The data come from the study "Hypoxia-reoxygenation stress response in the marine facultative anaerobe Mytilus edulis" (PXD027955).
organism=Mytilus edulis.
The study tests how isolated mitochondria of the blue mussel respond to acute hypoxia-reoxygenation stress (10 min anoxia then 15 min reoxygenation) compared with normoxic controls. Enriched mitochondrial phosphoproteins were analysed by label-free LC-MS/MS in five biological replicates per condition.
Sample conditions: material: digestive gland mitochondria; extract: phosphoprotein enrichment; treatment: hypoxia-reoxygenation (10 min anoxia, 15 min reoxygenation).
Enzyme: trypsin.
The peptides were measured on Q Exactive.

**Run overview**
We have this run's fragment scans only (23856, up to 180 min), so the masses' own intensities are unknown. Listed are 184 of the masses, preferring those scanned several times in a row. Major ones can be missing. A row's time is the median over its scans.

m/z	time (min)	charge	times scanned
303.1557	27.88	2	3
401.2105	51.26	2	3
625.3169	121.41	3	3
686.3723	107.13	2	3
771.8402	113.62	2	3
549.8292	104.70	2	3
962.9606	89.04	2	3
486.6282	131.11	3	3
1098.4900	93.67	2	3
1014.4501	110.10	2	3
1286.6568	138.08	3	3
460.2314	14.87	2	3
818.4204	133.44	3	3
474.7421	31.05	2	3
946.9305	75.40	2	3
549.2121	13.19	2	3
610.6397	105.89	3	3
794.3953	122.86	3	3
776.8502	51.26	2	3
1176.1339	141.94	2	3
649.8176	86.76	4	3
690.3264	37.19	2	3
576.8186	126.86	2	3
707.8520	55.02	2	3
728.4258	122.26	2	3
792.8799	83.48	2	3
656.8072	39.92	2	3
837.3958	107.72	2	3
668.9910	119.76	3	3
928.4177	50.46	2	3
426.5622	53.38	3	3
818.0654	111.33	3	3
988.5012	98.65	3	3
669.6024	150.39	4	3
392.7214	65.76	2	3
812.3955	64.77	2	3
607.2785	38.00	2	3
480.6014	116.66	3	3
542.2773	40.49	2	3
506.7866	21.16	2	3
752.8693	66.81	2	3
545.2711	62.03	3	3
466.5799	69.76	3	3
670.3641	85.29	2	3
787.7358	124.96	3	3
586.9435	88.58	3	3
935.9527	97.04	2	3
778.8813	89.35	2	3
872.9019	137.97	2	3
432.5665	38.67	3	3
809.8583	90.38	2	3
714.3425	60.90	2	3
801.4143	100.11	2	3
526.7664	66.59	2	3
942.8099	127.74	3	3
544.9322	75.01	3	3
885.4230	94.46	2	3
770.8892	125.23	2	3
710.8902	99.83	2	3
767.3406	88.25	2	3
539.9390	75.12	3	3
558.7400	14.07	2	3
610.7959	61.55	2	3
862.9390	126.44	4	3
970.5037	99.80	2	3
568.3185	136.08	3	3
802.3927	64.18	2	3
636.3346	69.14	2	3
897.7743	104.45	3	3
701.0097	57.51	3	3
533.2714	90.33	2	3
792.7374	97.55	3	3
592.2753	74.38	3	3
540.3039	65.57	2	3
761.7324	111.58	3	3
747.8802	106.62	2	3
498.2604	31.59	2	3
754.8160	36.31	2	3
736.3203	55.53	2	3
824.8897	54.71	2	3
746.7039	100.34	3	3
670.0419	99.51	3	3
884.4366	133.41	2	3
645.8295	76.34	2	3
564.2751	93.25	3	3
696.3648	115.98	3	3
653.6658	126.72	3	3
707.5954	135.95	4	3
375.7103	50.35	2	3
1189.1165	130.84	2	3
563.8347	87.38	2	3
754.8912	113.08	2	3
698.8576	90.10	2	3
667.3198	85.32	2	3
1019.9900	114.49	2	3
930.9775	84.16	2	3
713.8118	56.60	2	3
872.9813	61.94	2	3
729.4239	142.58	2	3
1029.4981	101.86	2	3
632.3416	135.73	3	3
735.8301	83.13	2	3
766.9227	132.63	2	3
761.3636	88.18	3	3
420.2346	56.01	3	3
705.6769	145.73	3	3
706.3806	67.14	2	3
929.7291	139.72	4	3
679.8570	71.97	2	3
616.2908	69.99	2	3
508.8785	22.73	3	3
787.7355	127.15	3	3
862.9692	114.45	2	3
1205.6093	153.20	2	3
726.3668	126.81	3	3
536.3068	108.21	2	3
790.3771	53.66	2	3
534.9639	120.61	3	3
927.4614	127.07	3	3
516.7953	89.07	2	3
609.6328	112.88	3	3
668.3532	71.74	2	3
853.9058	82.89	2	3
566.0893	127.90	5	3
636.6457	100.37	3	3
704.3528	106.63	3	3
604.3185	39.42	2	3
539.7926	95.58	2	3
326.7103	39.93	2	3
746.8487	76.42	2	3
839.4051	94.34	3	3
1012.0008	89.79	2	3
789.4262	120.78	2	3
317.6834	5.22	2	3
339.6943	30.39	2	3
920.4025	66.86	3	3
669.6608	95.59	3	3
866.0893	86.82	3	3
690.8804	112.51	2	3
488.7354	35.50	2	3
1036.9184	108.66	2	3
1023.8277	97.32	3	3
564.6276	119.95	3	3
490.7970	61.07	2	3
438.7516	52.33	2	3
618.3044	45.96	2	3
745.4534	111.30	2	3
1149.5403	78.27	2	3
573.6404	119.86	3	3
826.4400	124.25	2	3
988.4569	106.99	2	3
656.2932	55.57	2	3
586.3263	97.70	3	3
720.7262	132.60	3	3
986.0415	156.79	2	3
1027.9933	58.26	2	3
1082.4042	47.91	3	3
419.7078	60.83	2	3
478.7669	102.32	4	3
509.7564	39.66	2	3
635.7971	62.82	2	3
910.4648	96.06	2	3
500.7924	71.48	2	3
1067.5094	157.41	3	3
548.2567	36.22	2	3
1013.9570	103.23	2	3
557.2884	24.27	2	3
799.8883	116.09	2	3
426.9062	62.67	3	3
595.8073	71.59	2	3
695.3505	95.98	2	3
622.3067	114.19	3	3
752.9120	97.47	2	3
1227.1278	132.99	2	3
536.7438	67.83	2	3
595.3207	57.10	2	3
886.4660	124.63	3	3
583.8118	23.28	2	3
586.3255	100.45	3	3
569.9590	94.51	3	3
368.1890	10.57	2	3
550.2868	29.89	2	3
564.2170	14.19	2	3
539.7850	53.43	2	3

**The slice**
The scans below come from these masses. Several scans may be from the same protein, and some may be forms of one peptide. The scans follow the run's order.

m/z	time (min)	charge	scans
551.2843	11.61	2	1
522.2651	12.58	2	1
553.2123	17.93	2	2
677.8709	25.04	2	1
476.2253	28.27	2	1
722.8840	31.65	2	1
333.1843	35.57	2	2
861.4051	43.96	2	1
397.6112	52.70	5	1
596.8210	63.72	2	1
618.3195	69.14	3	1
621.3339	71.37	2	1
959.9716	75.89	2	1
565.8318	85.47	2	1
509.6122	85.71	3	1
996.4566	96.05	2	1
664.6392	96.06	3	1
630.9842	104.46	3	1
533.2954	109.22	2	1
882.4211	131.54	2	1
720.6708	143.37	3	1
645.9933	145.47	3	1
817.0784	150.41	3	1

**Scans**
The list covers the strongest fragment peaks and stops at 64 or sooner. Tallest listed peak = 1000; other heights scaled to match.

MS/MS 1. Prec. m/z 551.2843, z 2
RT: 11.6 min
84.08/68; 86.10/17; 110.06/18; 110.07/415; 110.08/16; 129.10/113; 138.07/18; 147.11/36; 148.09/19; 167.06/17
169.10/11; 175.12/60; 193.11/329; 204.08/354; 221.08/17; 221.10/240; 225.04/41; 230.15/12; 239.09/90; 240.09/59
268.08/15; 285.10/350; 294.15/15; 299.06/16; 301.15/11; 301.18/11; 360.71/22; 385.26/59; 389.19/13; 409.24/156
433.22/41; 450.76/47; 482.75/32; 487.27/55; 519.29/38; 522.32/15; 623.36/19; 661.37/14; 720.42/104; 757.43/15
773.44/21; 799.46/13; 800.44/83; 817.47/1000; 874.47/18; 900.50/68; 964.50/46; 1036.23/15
Peptide: HM(ox)PPTHPIR - 99%
Peak annotations: 175.12 y1 | 385.26 y3 | 522.32 y4 | 623.36 y5 | 720.42 y6 | 360.71 y6^2 | 817.47 y7 | 409.24 y7^2 | 964.50 y8 | 482.75 y8^2 | 285.10 b2 | 799.46 y7-18 | 800.44 y7-17 | 900.50 y8-64 | 450.76 y8-64^2 | 221.10 b2-64 | 519.29 precursor-64^2 | 433.22 int PPTH | 86.10 Imm-L/I | 110.07 Imm-H

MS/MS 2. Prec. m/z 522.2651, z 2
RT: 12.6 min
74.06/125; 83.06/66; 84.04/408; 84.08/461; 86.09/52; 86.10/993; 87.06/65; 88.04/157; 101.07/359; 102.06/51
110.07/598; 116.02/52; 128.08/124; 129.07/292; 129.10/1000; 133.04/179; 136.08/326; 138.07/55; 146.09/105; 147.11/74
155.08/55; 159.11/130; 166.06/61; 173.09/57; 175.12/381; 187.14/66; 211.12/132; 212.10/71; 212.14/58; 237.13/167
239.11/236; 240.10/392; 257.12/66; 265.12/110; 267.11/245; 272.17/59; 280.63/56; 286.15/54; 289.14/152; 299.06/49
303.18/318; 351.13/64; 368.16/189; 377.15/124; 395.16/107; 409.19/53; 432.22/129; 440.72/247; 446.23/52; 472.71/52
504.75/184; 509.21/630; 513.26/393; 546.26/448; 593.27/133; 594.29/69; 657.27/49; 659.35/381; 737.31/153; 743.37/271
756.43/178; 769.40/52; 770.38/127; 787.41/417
Peptide: QQQLNEQR - 99%
Peak annotations: 175.12 y1 | 303.18 y2 | 432.22 y3 | 546.26 y4 | 659.35 y5 | 787.41 y6 | 257.12 b2 | 286.15 y2-17 | 769.40 y6-18 | 770.38 y6-17 | 239.11 b2-18 | 240.10 b2-17 | 368.16 b3-17 | 594.29 b5-18 | 101.07 a1 | 513.26 precursor-18^2 | 84.04 Imm-E-18 | 86.10 Imm-L/I | 87.06 Imm-N | 102.06 Imm-E

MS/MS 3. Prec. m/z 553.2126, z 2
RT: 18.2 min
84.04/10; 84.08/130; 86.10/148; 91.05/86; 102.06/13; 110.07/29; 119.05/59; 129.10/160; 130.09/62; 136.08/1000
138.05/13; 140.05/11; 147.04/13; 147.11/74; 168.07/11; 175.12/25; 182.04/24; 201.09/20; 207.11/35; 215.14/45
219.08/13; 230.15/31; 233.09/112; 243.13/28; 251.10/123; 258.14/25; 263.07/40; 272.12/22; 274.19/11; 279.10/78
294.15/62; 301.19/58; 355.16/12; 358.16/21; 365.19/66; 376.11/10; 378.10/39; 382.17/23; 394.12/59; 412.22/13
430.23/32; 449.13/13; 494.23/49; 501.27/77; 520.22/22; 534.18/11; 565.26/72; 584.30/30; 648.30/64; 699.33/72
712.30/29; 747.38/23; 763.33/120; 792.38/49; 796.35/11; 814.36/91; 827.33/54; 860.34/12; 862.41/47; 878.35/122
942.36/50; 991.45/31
Peptide: YDDM(ox)AEAM(ox)K - 99%
Peak annotations: 147.11 y1 | 294.15 y2 | 365.19 y3 | 494.23 y4 | 565.26 y5 | 712.30 y6 | 827.33 y7 | 942.36 y8 | 279.10 b2 | 394.12 b3 | 129.10 y1-18 | 130.09 y1-17 | 230.15 y2-64 | 301.19 y3-64 | 430.23 y4-64 | 501.27 y5-64 | 648.30 y6-64 | 763.33 y7-64 | 878.35 y8-64 | 376.11 b3-18 | 251.10 a2 | 201.09 int AE | 219.08 int M(ox)A | 263.07 int DM(ox) | 272.12 int AEA | 378.10 int DDM(ox) | 449.13 int DDM(ox)A | 84.04 Imm-E-18 | 84.08 Imm-K-17 | 102.06 Imm-E | 136.08 Imm-Y

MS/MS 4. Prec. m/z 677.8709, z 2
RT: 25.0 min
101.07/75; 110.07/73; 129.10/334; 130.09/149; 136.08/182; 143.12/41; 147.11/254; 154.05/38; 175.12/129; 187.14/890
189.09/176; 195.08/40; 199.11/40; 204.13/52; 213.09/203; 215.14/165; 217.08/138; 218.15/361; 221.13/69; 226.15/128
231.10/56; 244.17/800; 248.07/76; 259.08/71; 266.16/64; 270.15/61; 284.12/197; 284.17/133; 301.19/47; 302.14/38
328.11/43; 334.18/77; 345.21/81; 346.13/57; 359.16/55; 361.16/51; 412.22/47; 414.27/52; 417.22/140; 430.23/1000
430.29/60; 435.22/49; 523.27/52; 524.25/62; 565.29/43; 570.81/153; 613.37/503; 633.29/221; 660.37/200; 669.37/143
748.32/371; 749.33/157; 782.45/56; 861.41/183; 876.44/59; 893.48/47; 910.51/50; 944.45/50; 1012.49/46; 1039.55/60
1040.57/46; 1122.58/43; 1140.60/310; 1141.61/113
Peptide: TITEQLKQEHK - 99%
Peak annotations: 147.11 y1 | 284.17 y2 | 669.37 y5 | 782.45 y6 | 910.51 y7 | 1039.55 y8 | 1140.60 y9 | 570.81 y9^2 | 215.14 b2 | 129.10 y1-18 | 130.09 y1-17 | 266.16 y2-18 | 523.27 y4-18 | 524.25 y4-17 | 893.48 y7-17 | 1122.58 y9-18 | 187.14 a2 | 359.16 int TEQ | 101.07 Imm-Q | 110.07 Imm-H

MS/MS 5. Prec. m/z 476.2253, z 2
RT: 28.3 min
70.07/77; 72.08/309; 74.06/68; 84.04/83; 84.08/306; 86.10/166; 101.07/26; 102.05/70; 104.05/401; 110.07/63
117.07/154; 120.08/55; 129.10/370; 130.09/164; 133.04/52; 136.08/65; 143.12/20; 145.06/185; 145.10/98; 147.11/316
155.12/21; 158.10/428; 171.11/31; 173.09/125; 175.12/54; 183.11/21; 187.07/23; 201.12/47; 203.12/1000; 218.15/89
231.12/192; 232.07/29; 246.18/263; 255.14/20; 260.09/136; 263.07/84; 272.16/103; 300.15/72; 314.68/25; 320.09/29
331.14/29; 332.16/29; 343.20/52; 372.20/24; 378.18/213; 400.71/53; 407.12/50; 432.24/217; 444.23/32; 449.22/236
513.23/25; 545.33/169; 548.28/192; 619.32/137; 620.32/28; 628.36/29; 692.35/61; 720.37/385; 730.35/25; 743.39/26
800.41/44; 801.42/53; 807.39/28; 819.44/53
Peptide: SGDM(ox)LGEVK - 99%
Peak annotations: 147.11 y1 | 246.18 y2 | 432.24 y4 | 545.33 y5 | 807.39 y7 | 145.06 b2 | 260.09 b3 | 407.12 b4 | 129.10 y1-18 | 130.09 y1-17 | 743.39 y7-64 | 800.41 y8-64 | 513.23 b6-64 | 117.07 a2 | 444.23 precursor-64^2 | 300.15 int LGE | 320.09 int GDM(ox) | 72.08 Imm-V | 84.04 Imm-E-18 | 84.08 Imm-K-17 | 86.10 Imm-L/I | 102.05 Imm-E | 104.05 Imm-M

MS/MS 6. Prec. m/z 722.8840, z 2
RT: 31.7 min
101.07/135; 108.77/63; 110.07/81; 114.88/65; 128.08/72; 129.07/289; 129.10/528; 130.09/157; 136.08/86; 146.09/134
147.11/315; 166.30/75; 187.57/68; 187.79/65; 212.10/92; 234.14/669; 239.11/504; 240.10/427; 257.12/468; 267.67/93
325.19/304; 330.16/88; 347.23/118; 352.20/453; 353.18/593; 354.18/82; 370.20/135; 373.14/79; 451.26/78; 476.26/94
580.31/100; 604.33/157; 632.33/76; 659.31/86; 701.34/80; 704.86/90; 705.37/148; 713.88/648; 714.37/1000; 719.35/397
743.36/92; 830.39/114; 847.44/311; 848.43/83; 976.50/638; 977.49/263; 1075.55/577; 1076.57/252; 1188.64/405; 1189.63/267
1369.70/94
Peptide: QQLVEKDQELSK - 99%
Peak annotations: 147.11 y1 | 234.14 y2 | 347.23 y3 | 476.26 y4 | 604.33 y5 | 719.35 y6 | 847.44 y7 | 976.50 y8 | 1075.55 y9 | 1188.64 y10 | 257.12 b2 | 370.20 b3 | 129.10 y1-18 | 130.09 y1-17 | 701.34 y6-18 | 239.11 b2-18 | 240.10 b2-17 | 352.20 b3-18 | 353.18 b3-17 | 451.26 b4-18 | 580.31 b5-18 | 101.07 a1 | 713.88 precursor-18^2 | 714.37 precursor-17^2 | 330.16 int ELS

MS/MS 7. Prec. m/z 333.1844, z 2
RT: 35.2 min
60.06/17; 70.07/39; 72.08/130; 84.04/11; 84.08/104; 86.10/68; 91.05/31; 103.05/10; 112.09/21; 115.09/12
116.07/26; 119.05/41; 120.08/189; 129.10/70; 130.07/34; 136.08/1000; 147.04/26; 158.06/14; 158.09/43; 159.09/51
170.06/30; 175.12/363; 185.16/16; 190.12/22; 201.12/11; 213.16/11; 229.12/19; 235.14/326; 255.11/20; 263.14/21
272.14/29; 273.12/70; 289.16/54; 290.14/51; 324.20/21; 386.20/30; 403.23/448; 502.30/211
Peptide: TAAFAGK - 30%
Peak annotations: 129.10 y1-18 | 84.08 Imm-K-17 | 120.08 Imm-F

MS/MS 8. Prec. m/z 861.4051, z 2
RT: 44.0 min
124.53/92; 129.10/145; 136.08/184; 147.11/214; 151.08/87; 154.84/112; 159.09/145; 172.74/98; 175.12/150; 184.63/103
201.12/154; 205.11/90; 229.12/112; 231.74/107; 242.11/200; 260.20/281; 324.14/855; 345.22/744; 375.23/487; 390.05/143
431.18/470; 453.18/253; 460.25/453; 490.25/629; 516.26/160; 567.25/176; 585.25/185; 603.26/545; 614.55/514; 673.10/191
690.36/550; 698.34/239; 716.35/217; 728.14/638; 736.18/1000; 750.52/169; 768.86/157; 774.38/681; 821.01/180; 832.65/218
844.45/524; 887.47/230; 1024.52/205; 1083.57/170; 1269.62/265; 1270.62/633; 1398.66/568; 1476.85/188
Peptide: WHETGSHIAAGDDIGR - 99%
Peak annotations: 175.12 y1 | 345.22 y3 | 460.25 y4 | 774.38 y8 | 887.47 y9 | 1024.52 y10 | 1269.62 y13 | 1398.66 y14 | 324.14 b2 | 453.18 b3 | 159.09 Imm-W

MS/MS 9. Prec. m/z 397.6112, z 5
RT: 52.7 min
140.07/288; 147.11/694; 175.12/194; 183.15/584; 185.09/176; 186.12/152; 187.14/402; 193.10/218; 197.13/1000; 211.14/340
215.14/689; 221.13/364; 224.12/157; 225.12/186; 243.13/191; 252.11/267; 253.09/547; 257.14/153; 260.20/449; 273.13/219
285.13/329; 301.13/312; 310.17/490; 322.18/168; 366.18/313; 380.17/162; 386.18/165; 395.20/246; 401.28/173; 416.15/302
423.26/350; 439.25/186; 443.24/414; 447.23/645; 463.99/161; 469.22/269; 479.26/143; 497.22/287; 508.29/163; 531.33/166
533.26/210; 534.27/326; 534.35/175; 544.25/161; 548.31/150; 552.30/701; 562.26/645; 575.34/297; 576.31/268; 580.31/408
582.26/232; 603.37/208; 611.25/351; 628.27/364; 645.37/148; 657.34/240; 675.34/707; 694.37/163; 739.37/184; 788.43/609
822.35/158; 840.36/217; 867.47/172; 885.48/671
Peptide: LETFHNQTKPLIDHYK - 99%
Peak annotations: 147.11 y1 | 310.17 y2 | 447.23 y3 | 224.12 y3^2 | 562.26 y4 | 675.34 y5 | 788.43 y6 | 885.48 y7 | 443.24 y7^2 | 243.13 b2 | 544.25 y4-18 | 657.34 y5-18 | 867.47 y7-18 | 225.12 b2-18 | 215.14 a2 | 366.18 int IDH | 380.17 int HNQ | 386.18 int TFH | 416.15 int DHY | 439.25 int PLID | 479.26 int LIDH | 576.31 int PLIDH

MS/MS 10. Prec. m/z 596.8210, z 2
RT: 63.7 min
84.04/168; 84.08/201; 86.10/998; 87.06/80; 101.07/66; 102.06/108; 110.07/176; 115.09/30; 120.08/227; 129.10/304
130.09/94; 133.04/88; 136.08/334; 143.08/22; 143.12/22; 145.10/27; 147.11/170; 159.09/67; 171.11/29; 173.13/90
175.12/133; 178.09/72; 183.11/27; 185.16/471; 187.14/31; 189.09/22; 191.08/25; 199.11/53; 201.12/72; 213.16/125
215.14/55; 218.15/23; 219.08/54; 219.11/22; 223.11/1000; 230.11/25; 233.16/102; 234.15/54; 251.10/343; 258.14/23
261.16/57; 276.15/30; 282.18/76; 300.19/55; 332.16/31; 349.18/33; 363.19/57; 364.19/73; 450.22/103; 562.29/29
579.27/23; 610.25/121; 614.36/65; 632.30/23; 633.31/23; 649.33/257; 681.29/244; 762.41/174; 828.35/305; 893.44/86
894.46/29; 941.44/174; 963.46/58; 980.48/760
Peptide: VISMISNVSSR - 99%
Peak annotations: 175.12 y1 | 349.18 y3 | 562.29 y5 | 649.33 y6 | 762.41 y7 | 893.44 y8 | 980.48 y9 | 213.16 b2 | 300.19 b3 | 632.30 y6-17 | 963.46 y9-17 | 282.18 b3-18 | 185.16 a2 | 86.10 Imm-L/I | 87.06 Imm-N
Probably co-isolated: SYLFAC(cam)SSEK/2 at m/z 596.27, with 147.11 y1 | 251.10 b2 | 276.15 y2 | 363.19 y3 | 364.19 b3 | 450.22 y4 | 610.25 y5 | 681.29 y6 | 828.35 y7 | 941.44 y8

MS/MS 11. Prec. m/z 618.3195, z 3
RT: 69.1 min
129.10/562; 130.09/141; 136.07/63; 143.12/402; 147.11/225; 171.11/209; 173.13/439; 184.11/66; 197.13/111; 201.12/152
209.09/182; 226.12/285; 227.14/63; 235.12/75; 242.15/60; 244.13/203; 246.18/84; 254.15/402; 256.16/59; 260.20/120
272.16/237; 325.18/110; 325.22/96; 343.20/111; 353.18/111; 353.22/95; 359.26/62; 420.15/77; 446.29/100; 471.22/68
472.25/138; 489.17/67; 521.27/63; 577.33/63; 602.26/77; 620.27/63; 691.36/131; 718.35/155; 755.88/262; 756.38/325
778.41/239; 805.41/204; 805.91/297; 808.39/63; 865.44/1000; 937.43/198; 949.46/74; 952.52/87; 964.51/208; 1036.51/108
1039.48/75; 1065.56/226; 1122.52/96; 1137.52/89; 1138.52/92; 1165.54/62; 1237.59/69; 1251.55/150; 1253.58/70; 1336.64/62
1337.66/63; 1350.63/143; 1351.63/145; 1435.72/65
Peptide: DKVEYLRPYDEANLK - 90%
Peak annotations: 147.11 y1 | 260.20 y2 | 949.46 y8 | 691.36 y11^2 | 755.88 y12^2 | 805.41 y13^2 | 244.13 b2 | 343.20 b3 | 129.10 y1-18 | 130.09 y1-17 | 226.12 b2-18 | 325.18 b3-18 | 136.07 Imm-Y | 756.38 y12^2 iso1 | 805.91 y13^2 iso1
Probably co-isolated: GITVSSNMSIVK/2 at m/z 618.34, with 171.11 b2 | 246.18 y2 | 272.16 b3 | 359.26 y3 | 446.29 y4 | 577.33 y5 | 778.41 y7 | 865.44 y8 | 964.51 y9 | 1065.56 y10

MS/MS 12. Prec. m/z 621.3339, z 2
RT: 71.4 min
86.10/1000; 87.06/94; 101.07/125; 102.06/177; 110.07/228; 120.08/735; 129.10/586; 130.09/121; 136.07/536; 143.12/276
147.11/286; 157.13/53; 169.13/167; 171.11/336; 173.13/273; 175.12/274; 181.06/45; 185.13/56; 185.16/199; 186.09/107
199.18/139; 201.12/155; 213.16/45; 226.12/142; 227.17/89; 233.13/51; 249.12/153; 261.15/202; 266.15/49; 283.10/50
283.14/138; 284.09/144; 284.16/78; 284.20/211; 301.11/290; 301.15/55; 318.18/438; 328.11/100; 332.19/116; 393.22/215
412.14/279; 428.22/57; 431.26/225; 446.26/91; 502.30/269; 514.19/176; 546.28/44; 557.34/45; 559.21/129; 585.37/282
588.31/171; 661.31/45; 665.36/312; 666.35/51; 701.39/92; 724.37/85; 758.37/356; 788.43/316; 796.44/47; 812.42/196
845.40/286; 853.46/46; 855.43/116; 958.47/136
Peptide: AVLLSPDDVANK - 90%
Peak annotations: 147.11 y1 | 261.15 y2 | 332.19 y3 | 431.26 y4 | 546.28 y5 | 661.31 y6 | 758.37 y7 | 845.40 y8 | 958.47 y9 | 171.11 b2 | 284.20 b3 | 129.10 y1-18 | 130.09 y1-17 | 143.12 a2 | 328.11 int PDD | 86.10 Imm-L/I | 87.06 Imm-N

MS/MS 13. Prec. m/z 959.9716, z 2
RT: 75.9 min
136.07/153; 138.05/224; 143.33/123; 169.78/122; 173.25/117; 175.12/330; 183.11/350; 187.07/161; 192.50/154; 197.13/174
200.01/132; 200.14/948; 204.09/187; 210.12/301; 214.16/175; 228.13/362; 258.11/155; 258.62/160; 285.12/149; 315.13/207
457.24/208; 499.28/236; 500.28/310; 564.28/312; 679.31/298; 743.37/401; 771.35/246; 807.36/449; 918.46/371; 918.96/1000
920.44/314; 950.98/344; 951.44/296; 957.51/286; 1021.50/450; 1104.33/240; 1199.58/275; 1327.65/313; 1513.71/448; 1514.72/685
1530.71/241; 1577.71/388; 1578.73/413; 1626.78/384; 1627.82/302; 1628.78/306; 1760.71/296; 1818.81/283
Peptide: QVIGEQNQTIQDLM(ox)ER at M+1 - 99%
Peak annotations: 175.12 y1 | 564.28 y4 | 679.31 y5 | 807.36 y6 | 920.44 y7 | 1021.50 y8 | 1577.71 y13 | 228.13 b2 | 500.28 y4-64 | 743.37 y6-64 | 1327.65 y11-64 | 1513.71 y13-64 | 210.12 b2-18 | 200.14 a2 | 315.13 int GEQ | 457.24 int NQTI | 1514.72 y13-64 iso1

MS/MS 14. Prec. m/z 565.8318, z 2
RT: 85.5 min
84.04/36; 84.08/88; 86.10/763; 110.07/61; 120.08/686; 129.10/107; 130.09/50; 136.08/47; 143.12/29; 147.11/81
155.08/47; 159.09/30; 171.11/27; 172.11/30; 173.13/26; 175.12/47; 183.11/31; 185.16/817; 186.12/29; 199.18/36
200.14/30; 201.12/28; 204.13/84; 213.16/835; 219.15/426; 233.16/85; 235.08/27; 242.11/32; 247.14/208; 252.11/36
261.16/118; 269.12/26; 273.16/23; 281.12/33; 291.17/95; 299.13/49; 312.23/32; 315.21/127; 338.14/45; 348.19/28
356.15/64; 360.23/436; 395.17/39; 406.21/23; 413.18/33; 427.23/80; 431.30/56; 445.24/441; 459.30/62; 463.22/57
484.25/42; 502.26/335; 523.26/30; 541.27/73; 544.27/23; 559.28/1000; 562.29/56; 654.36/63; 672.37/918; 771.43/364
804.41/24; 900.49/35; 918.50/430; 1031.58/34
Peptide: VLFVIGGPGSGK - 99%
Peak annotations: 147.11 y1 | 204.13 y2 | 291.17 y3 | 348.19 y4 | 445.24 y5 | 502.26 y6 | 559.28 y7 | 672.37 y8 | 771.43 y9 | 918.50 y10 | 1031.58 y11 | 213.16 b2 | 360.23 b3 | 459.30 b4 | 129.10 y1-18 | 130.09 y1-17 | 186.12 y2-18 | 273.16 y3-18 | 427.23 y5-18 | 484.25 y6-18 | 541.27 y7-18 | 654.36 y8-18 | 900.49 y10-18 | 185.16 a2 | 431.30 a4 | 143.12 int IG-28 | 155.08 int GP | 171.11 int IG | 219.15 int FV-28 | 233.16 int LF-28 | 242.11 int PGS | 247.14 int FV | 261.16 int LF | 269.12 int GGPG | 299.13 int GPGS | 84.08 Imm-K-17 | 86.10 Imm-L/I | 120.08 Imm-F

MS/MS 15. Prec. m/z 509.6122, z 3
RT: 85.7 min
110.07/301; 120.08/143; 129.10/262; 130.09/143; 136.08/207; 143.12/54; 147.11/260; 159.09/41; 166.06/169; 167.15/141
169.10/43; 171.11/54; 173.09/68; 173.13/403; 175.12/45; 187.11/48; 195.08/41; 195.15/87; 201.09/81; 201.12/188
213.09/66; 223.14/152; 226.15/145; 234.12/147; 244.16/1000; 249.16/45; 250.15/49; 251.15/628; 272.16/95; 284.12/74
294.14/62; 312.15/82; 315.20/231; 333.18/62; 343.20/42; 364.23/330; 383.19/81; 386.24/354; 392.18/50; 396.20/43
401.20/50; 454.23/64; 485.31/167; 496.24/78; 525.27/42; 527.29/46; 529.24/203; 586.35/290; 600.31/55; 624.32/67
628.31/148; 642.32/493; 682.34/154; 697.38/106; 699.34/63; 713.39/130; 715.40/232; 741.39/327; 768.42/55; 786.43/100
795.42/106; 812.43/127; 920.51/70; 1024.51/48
Peptide: IHLYDVAETVAAPK - 99%
Peak annotations: 147.11 y1 | 244.16 y2 | 315.20 y3 | 386.24 y4 | 485.31 y5 | 586.35 y6 | 715.40 y7 | 786.43 y8 | 251.15 b2 | 364.23 b3 | 527.29 b4 | 642.32 b5 | 741.39 b6 | 812.43 b7 | 129.10 y1-18 | 130.09 y1-17 | 226.15 y2-18 | 697.38 y7-18 | 768.42 y8-18 | 624.32 b5-18 | 1024.51 b9-18 | 713.39 a6 | 143.12 int VA-28 | 169.10 int AP | 171.11 int VA | 173.09 int AE-28 | 173.13 int TV-28 | 201.09 int AE | 201.12 int TV | 272.16 int TVA | 343.20 int TVAA | 392.18 int LYD | 401.20 int VAET | 529.24 int HLYD | 110.07 Imm-H | 136.08 Imm-Y

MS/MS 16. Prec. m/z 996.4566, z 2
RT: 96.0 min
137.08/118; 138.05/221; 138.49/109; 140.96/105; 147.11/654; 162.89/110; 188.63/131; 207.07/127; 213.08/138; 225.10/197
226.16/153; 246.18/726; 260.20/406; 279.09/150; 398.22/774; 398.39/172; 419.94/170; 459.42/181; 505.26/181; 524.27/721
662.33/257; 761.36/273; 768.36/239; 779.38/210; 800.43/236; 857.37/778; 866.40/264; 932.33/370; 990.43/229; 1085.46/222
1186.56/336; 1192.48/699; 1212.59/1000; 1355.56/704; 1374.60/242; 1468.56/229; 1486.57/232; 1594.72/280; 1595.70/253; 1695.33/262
Peptide: FLHSFEDNSDYIYDVK - 99%
Peak annotations: 147.11 y1 | 246.18 y2 | 524.27 y4 | 800.43 y6 | 398.22 b3 | 761.36 b6 | 990.43 b8 | 1192.48 b10 | 1355.56 b11 | 857.37 y14-18^2 | 225.10 int HS | 279.09 int DY

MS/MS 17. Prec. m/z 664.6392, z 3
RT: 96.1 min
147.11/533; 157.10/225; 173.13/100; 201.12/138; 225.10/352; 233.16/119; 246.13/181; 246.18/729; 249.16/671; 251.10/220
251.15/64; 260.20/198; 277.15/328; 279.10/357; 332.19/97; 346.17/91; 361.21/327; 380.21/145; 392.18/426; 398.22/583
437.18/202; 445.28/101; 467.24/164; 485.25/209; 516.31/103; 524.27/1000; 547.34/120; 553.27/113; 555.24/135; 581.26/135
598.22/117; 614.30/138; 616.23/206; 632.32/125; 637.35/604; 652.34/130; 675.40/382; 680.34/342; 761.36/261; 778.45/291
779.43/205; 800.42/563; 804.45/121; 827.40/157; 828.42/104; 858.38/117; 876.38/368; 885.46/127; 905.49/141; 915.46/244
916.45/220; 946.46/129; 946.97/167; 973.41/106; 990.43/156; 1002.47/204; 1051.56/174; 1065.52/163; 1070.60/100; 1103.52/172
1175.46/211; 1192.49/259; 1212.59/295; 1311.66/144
Same neutral mass as scan 16, at another charge and at about the same time. Shared peaks include that scan's b3, b6, b8, b10, y1, y2, y4 and y6.
Peptide: FLHSFEDNSDYIYDVK - 99%
Peak annotations: 147.11 y1 | 246.18 y2 | 361.21 y3 | 524.27 y4 | 637.35 y5 | 800.42 y6 | 1002.47 y8 | 398.22 b3 | 485.25 b4 | 632.32 b5 | 761.36 b6 | 876.38 b7 | 990.43 b8 | 1192.49 b10 | 380.21 b3-18 | 467.24 b4-18 | 614.30 b5-18 | 858.38 b7-18 | 1175.46 b10-17 | 233.16 a2 | 225.10 int HS | 249.16 int YI-28 | 251.10 int DY-28 | 251.15 int LH | 277.15 int YI | 279.10 int DY | 392.18 int DYI | 555.24 int DYIY

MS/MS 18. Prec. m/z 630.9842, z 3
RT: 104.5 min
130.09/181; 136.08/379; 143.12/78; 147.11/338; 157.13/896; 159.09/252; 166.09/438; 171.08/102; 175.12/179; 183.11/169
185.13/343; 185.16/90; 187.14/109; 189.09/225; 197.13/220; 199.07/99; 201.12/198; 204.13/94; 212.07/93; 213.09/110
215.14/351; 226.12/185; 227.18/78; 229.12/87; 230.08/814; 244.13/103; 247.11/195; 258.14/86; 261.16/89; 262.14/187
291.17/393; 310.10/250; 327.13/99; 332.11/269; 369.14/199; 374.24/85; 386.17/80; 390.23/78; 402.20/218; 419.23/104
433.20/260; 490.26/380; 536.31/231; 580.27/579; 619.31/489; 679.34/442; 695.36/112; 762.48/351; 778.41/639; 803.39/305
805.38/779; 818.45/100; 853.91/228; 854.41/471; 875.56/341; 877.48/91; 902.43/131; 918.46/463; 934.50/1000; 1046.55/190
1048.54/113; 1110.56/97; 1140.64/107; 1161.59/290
Peptide: ALTSEDLDKLWEAQSGK - 99%
Peak annotations: 147.11 y1 | 204.13 y2 | 291.17 y3 | 419.23 y4 | 490.26 y5 | 619.31 y6 | 805.38 y7 | 918.46 y8 | 1046.55 y9 | 1161.59 y10 | 695.36 y12^2 | 803.39 y14^2 | 853.91 y15^2 | 185.13 b2 | 130.09 y1-17 | 402.20 y4-17 | 157.13 a2 | 332.11 int SED | 159.09 Imm-W

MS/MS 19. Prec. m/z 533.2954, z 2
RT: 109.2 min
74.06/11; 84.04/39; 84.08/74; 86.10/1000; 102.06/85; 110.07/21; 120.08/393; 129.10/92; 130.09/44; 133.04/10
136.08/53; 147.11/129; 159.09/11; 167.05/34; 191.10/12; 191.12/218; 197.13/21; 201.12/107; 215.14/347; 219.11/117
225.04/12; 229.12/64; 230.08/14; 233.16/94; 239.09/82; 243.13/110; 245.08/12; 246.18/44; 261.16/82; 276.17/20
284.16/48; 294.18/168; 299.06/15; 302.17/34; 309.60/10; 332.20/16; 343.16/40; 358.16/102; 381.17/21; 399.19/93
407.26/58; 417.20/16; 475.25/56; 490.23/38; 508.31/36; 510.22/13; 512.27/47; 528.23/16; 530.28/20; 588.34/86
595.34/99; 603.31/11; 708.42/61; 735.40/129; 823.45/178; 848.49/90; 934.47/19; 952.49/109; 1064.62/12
Peptide: LEDISTLFK - 99%
Peak annotations: 147.11 y1 | 294.18 y2 | 407.26 y3 | 508.31 y4 | 595.34 y5 | 708.42 y6 | 823.45 y7 | 952.49 y8 | 243.13 b2 | 358.16 b3 | 129.10 y1-18 | 130.09 y1-17 | 276.17 y2-18 | 215.14 a2 | 201.12 int IS | 229.12 int DI | 233.16 int LF-28 | 245.08 int ED | 261.16 int LF | 284.16 int IST-18 | 302.17 int IST | 417.20 int DIST | 74.06 Imm-T | 84.04 Imm-E-18 | 84.08 Imm-K-17 | 86.10 Imm-L/I | 102.06 Imm-E | 120.08 Imm-F

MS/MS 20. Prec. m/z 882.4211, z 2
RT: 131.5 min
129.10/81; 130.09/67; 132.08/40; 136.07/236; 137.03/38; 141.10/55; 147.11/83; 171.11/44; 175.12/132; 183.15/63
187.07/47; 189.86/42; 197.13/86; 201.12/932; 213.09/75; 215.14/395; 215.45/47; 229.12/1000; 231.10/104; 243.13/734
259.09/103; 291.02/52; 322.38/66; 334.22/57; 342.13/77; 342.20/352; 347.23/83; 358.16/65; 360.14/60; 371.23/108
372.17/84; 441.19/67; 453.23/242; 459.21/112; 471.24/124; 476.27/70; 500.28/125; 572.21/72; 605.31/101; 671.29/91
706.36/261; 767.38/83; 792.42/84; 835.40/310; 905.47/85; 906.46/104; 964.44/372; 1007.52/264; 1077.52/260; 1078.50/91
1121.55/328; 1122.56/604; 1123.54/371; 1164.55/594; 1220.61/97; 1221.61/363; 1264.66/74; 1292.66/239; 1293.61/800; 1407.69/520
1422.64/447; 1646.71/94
Peptide: DLLEESLEETEETVK - 99%
Peak annotations: 147.11 y1 | 347.23 y3 | 476.27 y4 | 605.31 y5 | 706.36 y6 | 835.40 y7 | 964.44 y8 | 1077.52 y9 | 1164.55 y10 | 1293.61 y11 | 1422.64 y12 | 229.12 b2 | 342.20 b3 | 471.24 b4 | 129.10 y1-18 | 130.09 y1-17 | 453.23 b4-18 | 201.12 a2 | 213.09 int ET-18 | 215.14 int LE-28 | 231.10 int ET | 243.13 int LE | 259.09 int EE | 342.13 int EET-18 | 360.14 int EET | 372.17 int LEE | 459.21 int LEES

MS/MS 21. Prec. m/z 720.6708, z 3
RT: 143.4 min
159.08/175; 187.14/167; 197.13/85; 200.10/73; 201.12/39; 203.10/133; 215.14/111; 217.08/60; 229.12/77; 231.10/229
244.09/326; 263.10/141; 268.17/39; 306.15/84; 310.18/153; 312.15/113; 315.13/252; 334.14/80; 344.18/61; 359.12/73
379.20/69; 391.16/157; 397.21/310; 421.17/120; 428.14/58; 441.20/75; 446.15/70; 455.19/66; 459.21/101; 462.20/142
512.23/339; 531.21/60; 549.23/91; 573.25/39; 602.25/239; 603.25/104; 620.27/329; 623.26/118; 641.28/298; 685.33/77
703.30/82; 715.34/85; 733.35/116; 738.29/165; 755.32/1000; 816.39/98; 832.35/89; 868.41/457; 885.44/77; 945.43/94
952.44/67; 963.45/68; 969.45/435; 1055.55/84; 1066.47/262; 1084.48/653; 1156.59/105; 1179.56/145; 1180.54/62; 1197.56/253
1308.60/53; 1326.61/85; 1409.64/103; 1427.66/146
Peptide: SAFDQAITELDTLNEDSYK - 99%
Peak annotations: 310.18 y2 | 397.21 y3 | 512.23 y4 | 641.28 y5 | 755.32 y6 | 868.41 y7 | 969.45 y8 | 1084.48 y9 | 1197.56 y10 | 1326.61 y11 | 1427.66 y12 | 159.08 b2 | 306.15 b3 | 421.17 b4 | 549.23 b5 | 620.27 b6 | 733.35 b7 | 963.45 b9 | 379.20 y3-18 | 738.29 y6-17 | 1066.47 y9-18 | 1179.56 y10-18 | 1180.54 y10-17 | 1308.60 y11-18 | 1409.64 y12-18 | 602.25 b6-18 | 603.25 b6-17 | 715.34 b7-18 | 816.39 b8-18 | 945.43 b9-18 | 187.14 int IT-28 | 197.13 int IT-18 | 200.10 int QA | 201.12 int LD-28 | 203.10 int TE-28 | 215.14 int IT | 217.08 int DT | 229.12 int LD | 231.10 int TE | 244.09 int DQ | 263.10 int FD | 315.13 int DQA | 334.14 int AFD | 344.18 int ITE | 359.12 int NED | 391.16 int FDQ | 446.15 int NEDS | 459.21 int TELD | 462.20 int AFDQ

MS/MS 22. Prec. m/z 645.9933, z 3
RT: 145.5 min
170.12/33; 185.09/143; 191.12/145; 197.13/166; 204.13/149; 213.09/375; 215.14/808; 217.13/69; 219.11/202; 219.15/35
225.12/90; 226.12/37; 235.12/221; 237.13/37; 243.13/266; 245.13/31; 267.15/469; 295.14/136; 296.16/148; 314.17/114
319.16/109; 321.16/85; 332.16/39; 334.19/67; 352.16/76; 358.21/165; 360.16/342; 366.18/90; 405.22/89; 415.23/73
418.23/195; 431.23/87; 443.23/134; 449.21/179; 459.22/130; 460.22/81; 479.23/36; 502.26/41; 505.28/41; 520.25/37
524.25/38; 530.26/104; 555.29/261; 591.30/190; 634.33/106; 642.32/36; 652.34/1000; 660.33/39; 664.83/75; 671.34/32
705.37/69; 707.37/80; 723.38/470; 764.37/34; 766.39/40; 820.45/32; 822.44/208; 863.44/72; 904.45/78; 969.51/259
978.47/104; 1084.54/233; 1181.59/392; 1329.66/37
Peptide: ELAFFFPDFVAPHVDGK - 99%
Peak annotations: 204.13 y2 | 319.16 y3 | 418.23 y4 | 555.29 y5 | 652.34 y6 | 723.38 y7 | 822.44 y8 | 969.51 y9 | 1084.54 y10 | 1181.59 y11 | 591.30 y11^2 | 664.83 y12^2 | 243.13 b2 | 314.17 b3 | 634.33 y6-18 | 705.37 y7-18 | 225.12 b2-18 | 296.16 b3-18 | 443.23 b4-18 | 215.14 a2 | 185.09 int PD-28 | 191.12 int AF-28 | 213.09 int PD | 217.13 int FP-28 | 219.11 int AF | 235.12 int PH | 237.13 int HV | 245.13 int FP | 267.15 int FF-28 | 295.14 int FF | 334.19 int PHV | 352.16 int HVD | 360.16 int FPD | 366.18 int AFF | 405.22 int VAPH | 415.23 int FVAP | 449.21 int PHVD | 459.22 int PDFV | 530.26 int PDFVA

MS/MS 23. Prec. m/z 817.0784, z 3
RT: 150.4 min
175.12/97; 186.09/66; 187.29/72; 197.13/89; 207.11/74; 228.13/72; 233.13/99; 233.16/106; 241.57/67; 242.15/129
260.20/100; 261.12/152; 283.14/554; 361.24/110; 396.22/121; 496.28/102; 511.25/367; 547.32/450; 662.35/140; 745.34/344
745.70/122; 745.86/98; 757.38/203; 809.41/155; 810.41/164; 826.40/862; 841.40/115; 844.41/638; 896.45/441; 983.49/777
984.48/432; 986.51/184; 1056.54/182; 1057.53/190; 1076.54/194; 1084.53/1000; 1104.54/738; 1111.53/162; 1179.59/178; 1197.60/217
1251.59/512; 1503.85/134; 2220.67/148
Peptide: VPGQIDFSPYFLTSSFDWTIK at M+1 - 99%
Peak annotations: 260.20 y2 | 361.24 y3 | 547.32 y4 | 662.35 y5 | 809.41 y6 | 896.45 y7 | 983.49 y8 | 1084.53 y9 | 1197.60 y10 | 197.13 b2 | 757.38 b7 | 844.41 b8 | 1104.54 b10 | 1251.59 b11 | 1179.59 y10-18 | 745.86 y12-17^2 | 826.40 b8-18 | 1076.54 a10 | 186.09 int GQ | 233.13 int PY-28 | 242.15 int QI | 261.12 int PY | 283.14 int PGQ | 396.22 int PGQI | 511.25 int PGQID | 810.41 y6 iso1

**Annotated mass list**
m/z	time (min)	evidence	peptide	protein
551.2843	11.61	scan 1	HM(ox)PPTHPIR	YWHAB_Q_Z (A0A8S3PR18)
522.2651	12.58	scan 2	QQQLNEQR	NME8 (A0A8S3QGN5)
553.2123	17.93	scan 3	YDDM(ox)AEAM(ox)K	YWHAB_Q_Z (A0A8S3PR18)
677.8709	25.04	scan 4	TITEQLKQEHK	NME8 (A0A8S3QGN5)
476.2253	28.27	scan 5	SGDM(ox)LGEVK	Coronin (A0A8S3R524)
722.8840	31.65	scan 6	QQLVEKDQELSK	Uncharacterized protein (A0A8S3V066)
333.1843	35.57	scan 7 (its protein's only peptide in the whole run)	TAAFAGK (only a guess)	Nose resistant-to-fluoxetine protein N-terminal domain-containing protein (A0A8S3V399), if the peptide is right (rests on one peptide)
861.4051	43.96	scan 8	WHETGSHIAAGDDIGR	DYNC1I (A0A8S3T6Y6)
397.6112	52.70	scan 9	LETFHNQTKPLIDHYK	adenylate kinase (A0A8S3Q6C8)
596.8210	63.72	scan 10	VISMISNVSSR	ubiquitinyl hydrolase 1 (A0A8S3R4V8)
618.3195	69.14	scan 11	DKVEYLRPYDEANLK	proteasome endopeptidase complex (A0A8S3RG78)
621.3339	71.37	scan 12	AVLLSPDDVANK	ubiquitinyl hydrolase 1 (A0A8S3R4V8)
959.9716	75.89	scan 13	QVIGEQNQTIQDLM(ox)ER at M+1	Coronin (A0A8S3R524)
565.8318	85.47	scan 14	VLFVIGGPGSGK	adenylate kinase (A0A8S3Q6C8)
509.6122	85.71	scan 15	IHLYDVAETVAAPK	DYNC1I (A0A8S3T6Y6)
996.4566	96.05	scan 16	FLHSFEDNSDYIYDVK	DYNC1I (A0A8S3T6Y6)
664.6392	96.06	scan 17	FLHSFEDNSDYIYDVK	DYNC1I (A0A8S3T6Y6)
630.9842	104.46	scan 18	ALTSEDLDKLWEAQSGK	ubiquitinyl hydrolase 1 (A0A8S3R4V8)
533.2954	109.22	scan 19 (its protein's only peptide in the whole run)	LEDISTLFK	Uncharacterized protein (A0A8S3T628) (rests on one peptide)
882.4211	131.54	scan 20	DLLEESLEETEETVK	Uncharacterized protein (A0A8S3V066)
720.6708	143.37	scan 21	SAFDQAITELDTLNEDSYK	YWHAB_Q_Z (A0A8S3PR18)
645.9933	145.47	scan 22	ELAFFFPDFVAPHVDGK	NME8 (A0A8S3QGN5)
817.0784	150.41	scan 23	VPGQIDFSPYFLTSSFDWTIK at M+1	DYNC1I (A0A8S3T6Y6)

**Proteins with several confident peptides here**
- Scans 1, 3 and 21: 3 peptides of YWHAB_Q_Z (MEDL_691, A0A8S3PR18). These scans cover residues 26-34, 174-182 and 209-227 of its 260 residues.
- Scans 2, 4 and 22: 3 peptides of NME8 (MEDL_10408, A0A8S3QGN5). These scans cover residues 122-132, 278-294 and 591-598 of its 792 residues.
- Scans 5 and 13: 2 peptides of Coronin (MEDL_16865, A0A8S3R524). These scans cover residues 177-185 and 491-506 of its 540 residues.
- Scans 6 and 20: 2 peptides of Uncharacterized protein (MEDL_59639, A0A8S3V066). These scans cover residues 14-25 and 31-45 of its 276 residues.
- Scans 8, 15, 16, 17 and 23: 4 peptides of DYNC1I (MEDL_37936, A0A8S3T6Y6). These scans cover residues 516-536, 545-560 and 607-636 of its 672 residues.
- Scans 9 and 14: 2 peptides of adenylate kinase (MEDL_5141, A0A8S3Q6C8). These scans cover residues 268-279 and 409-424 of its 452 residues.
- Scans 10, 12 and 18: 3 peptides of ubiquitinyl hydrolase 1 (MEDL_16829, A0A8S3R4V8). These scans cover residues 365-375, 429-445 and 782-793 of its 2565 residues.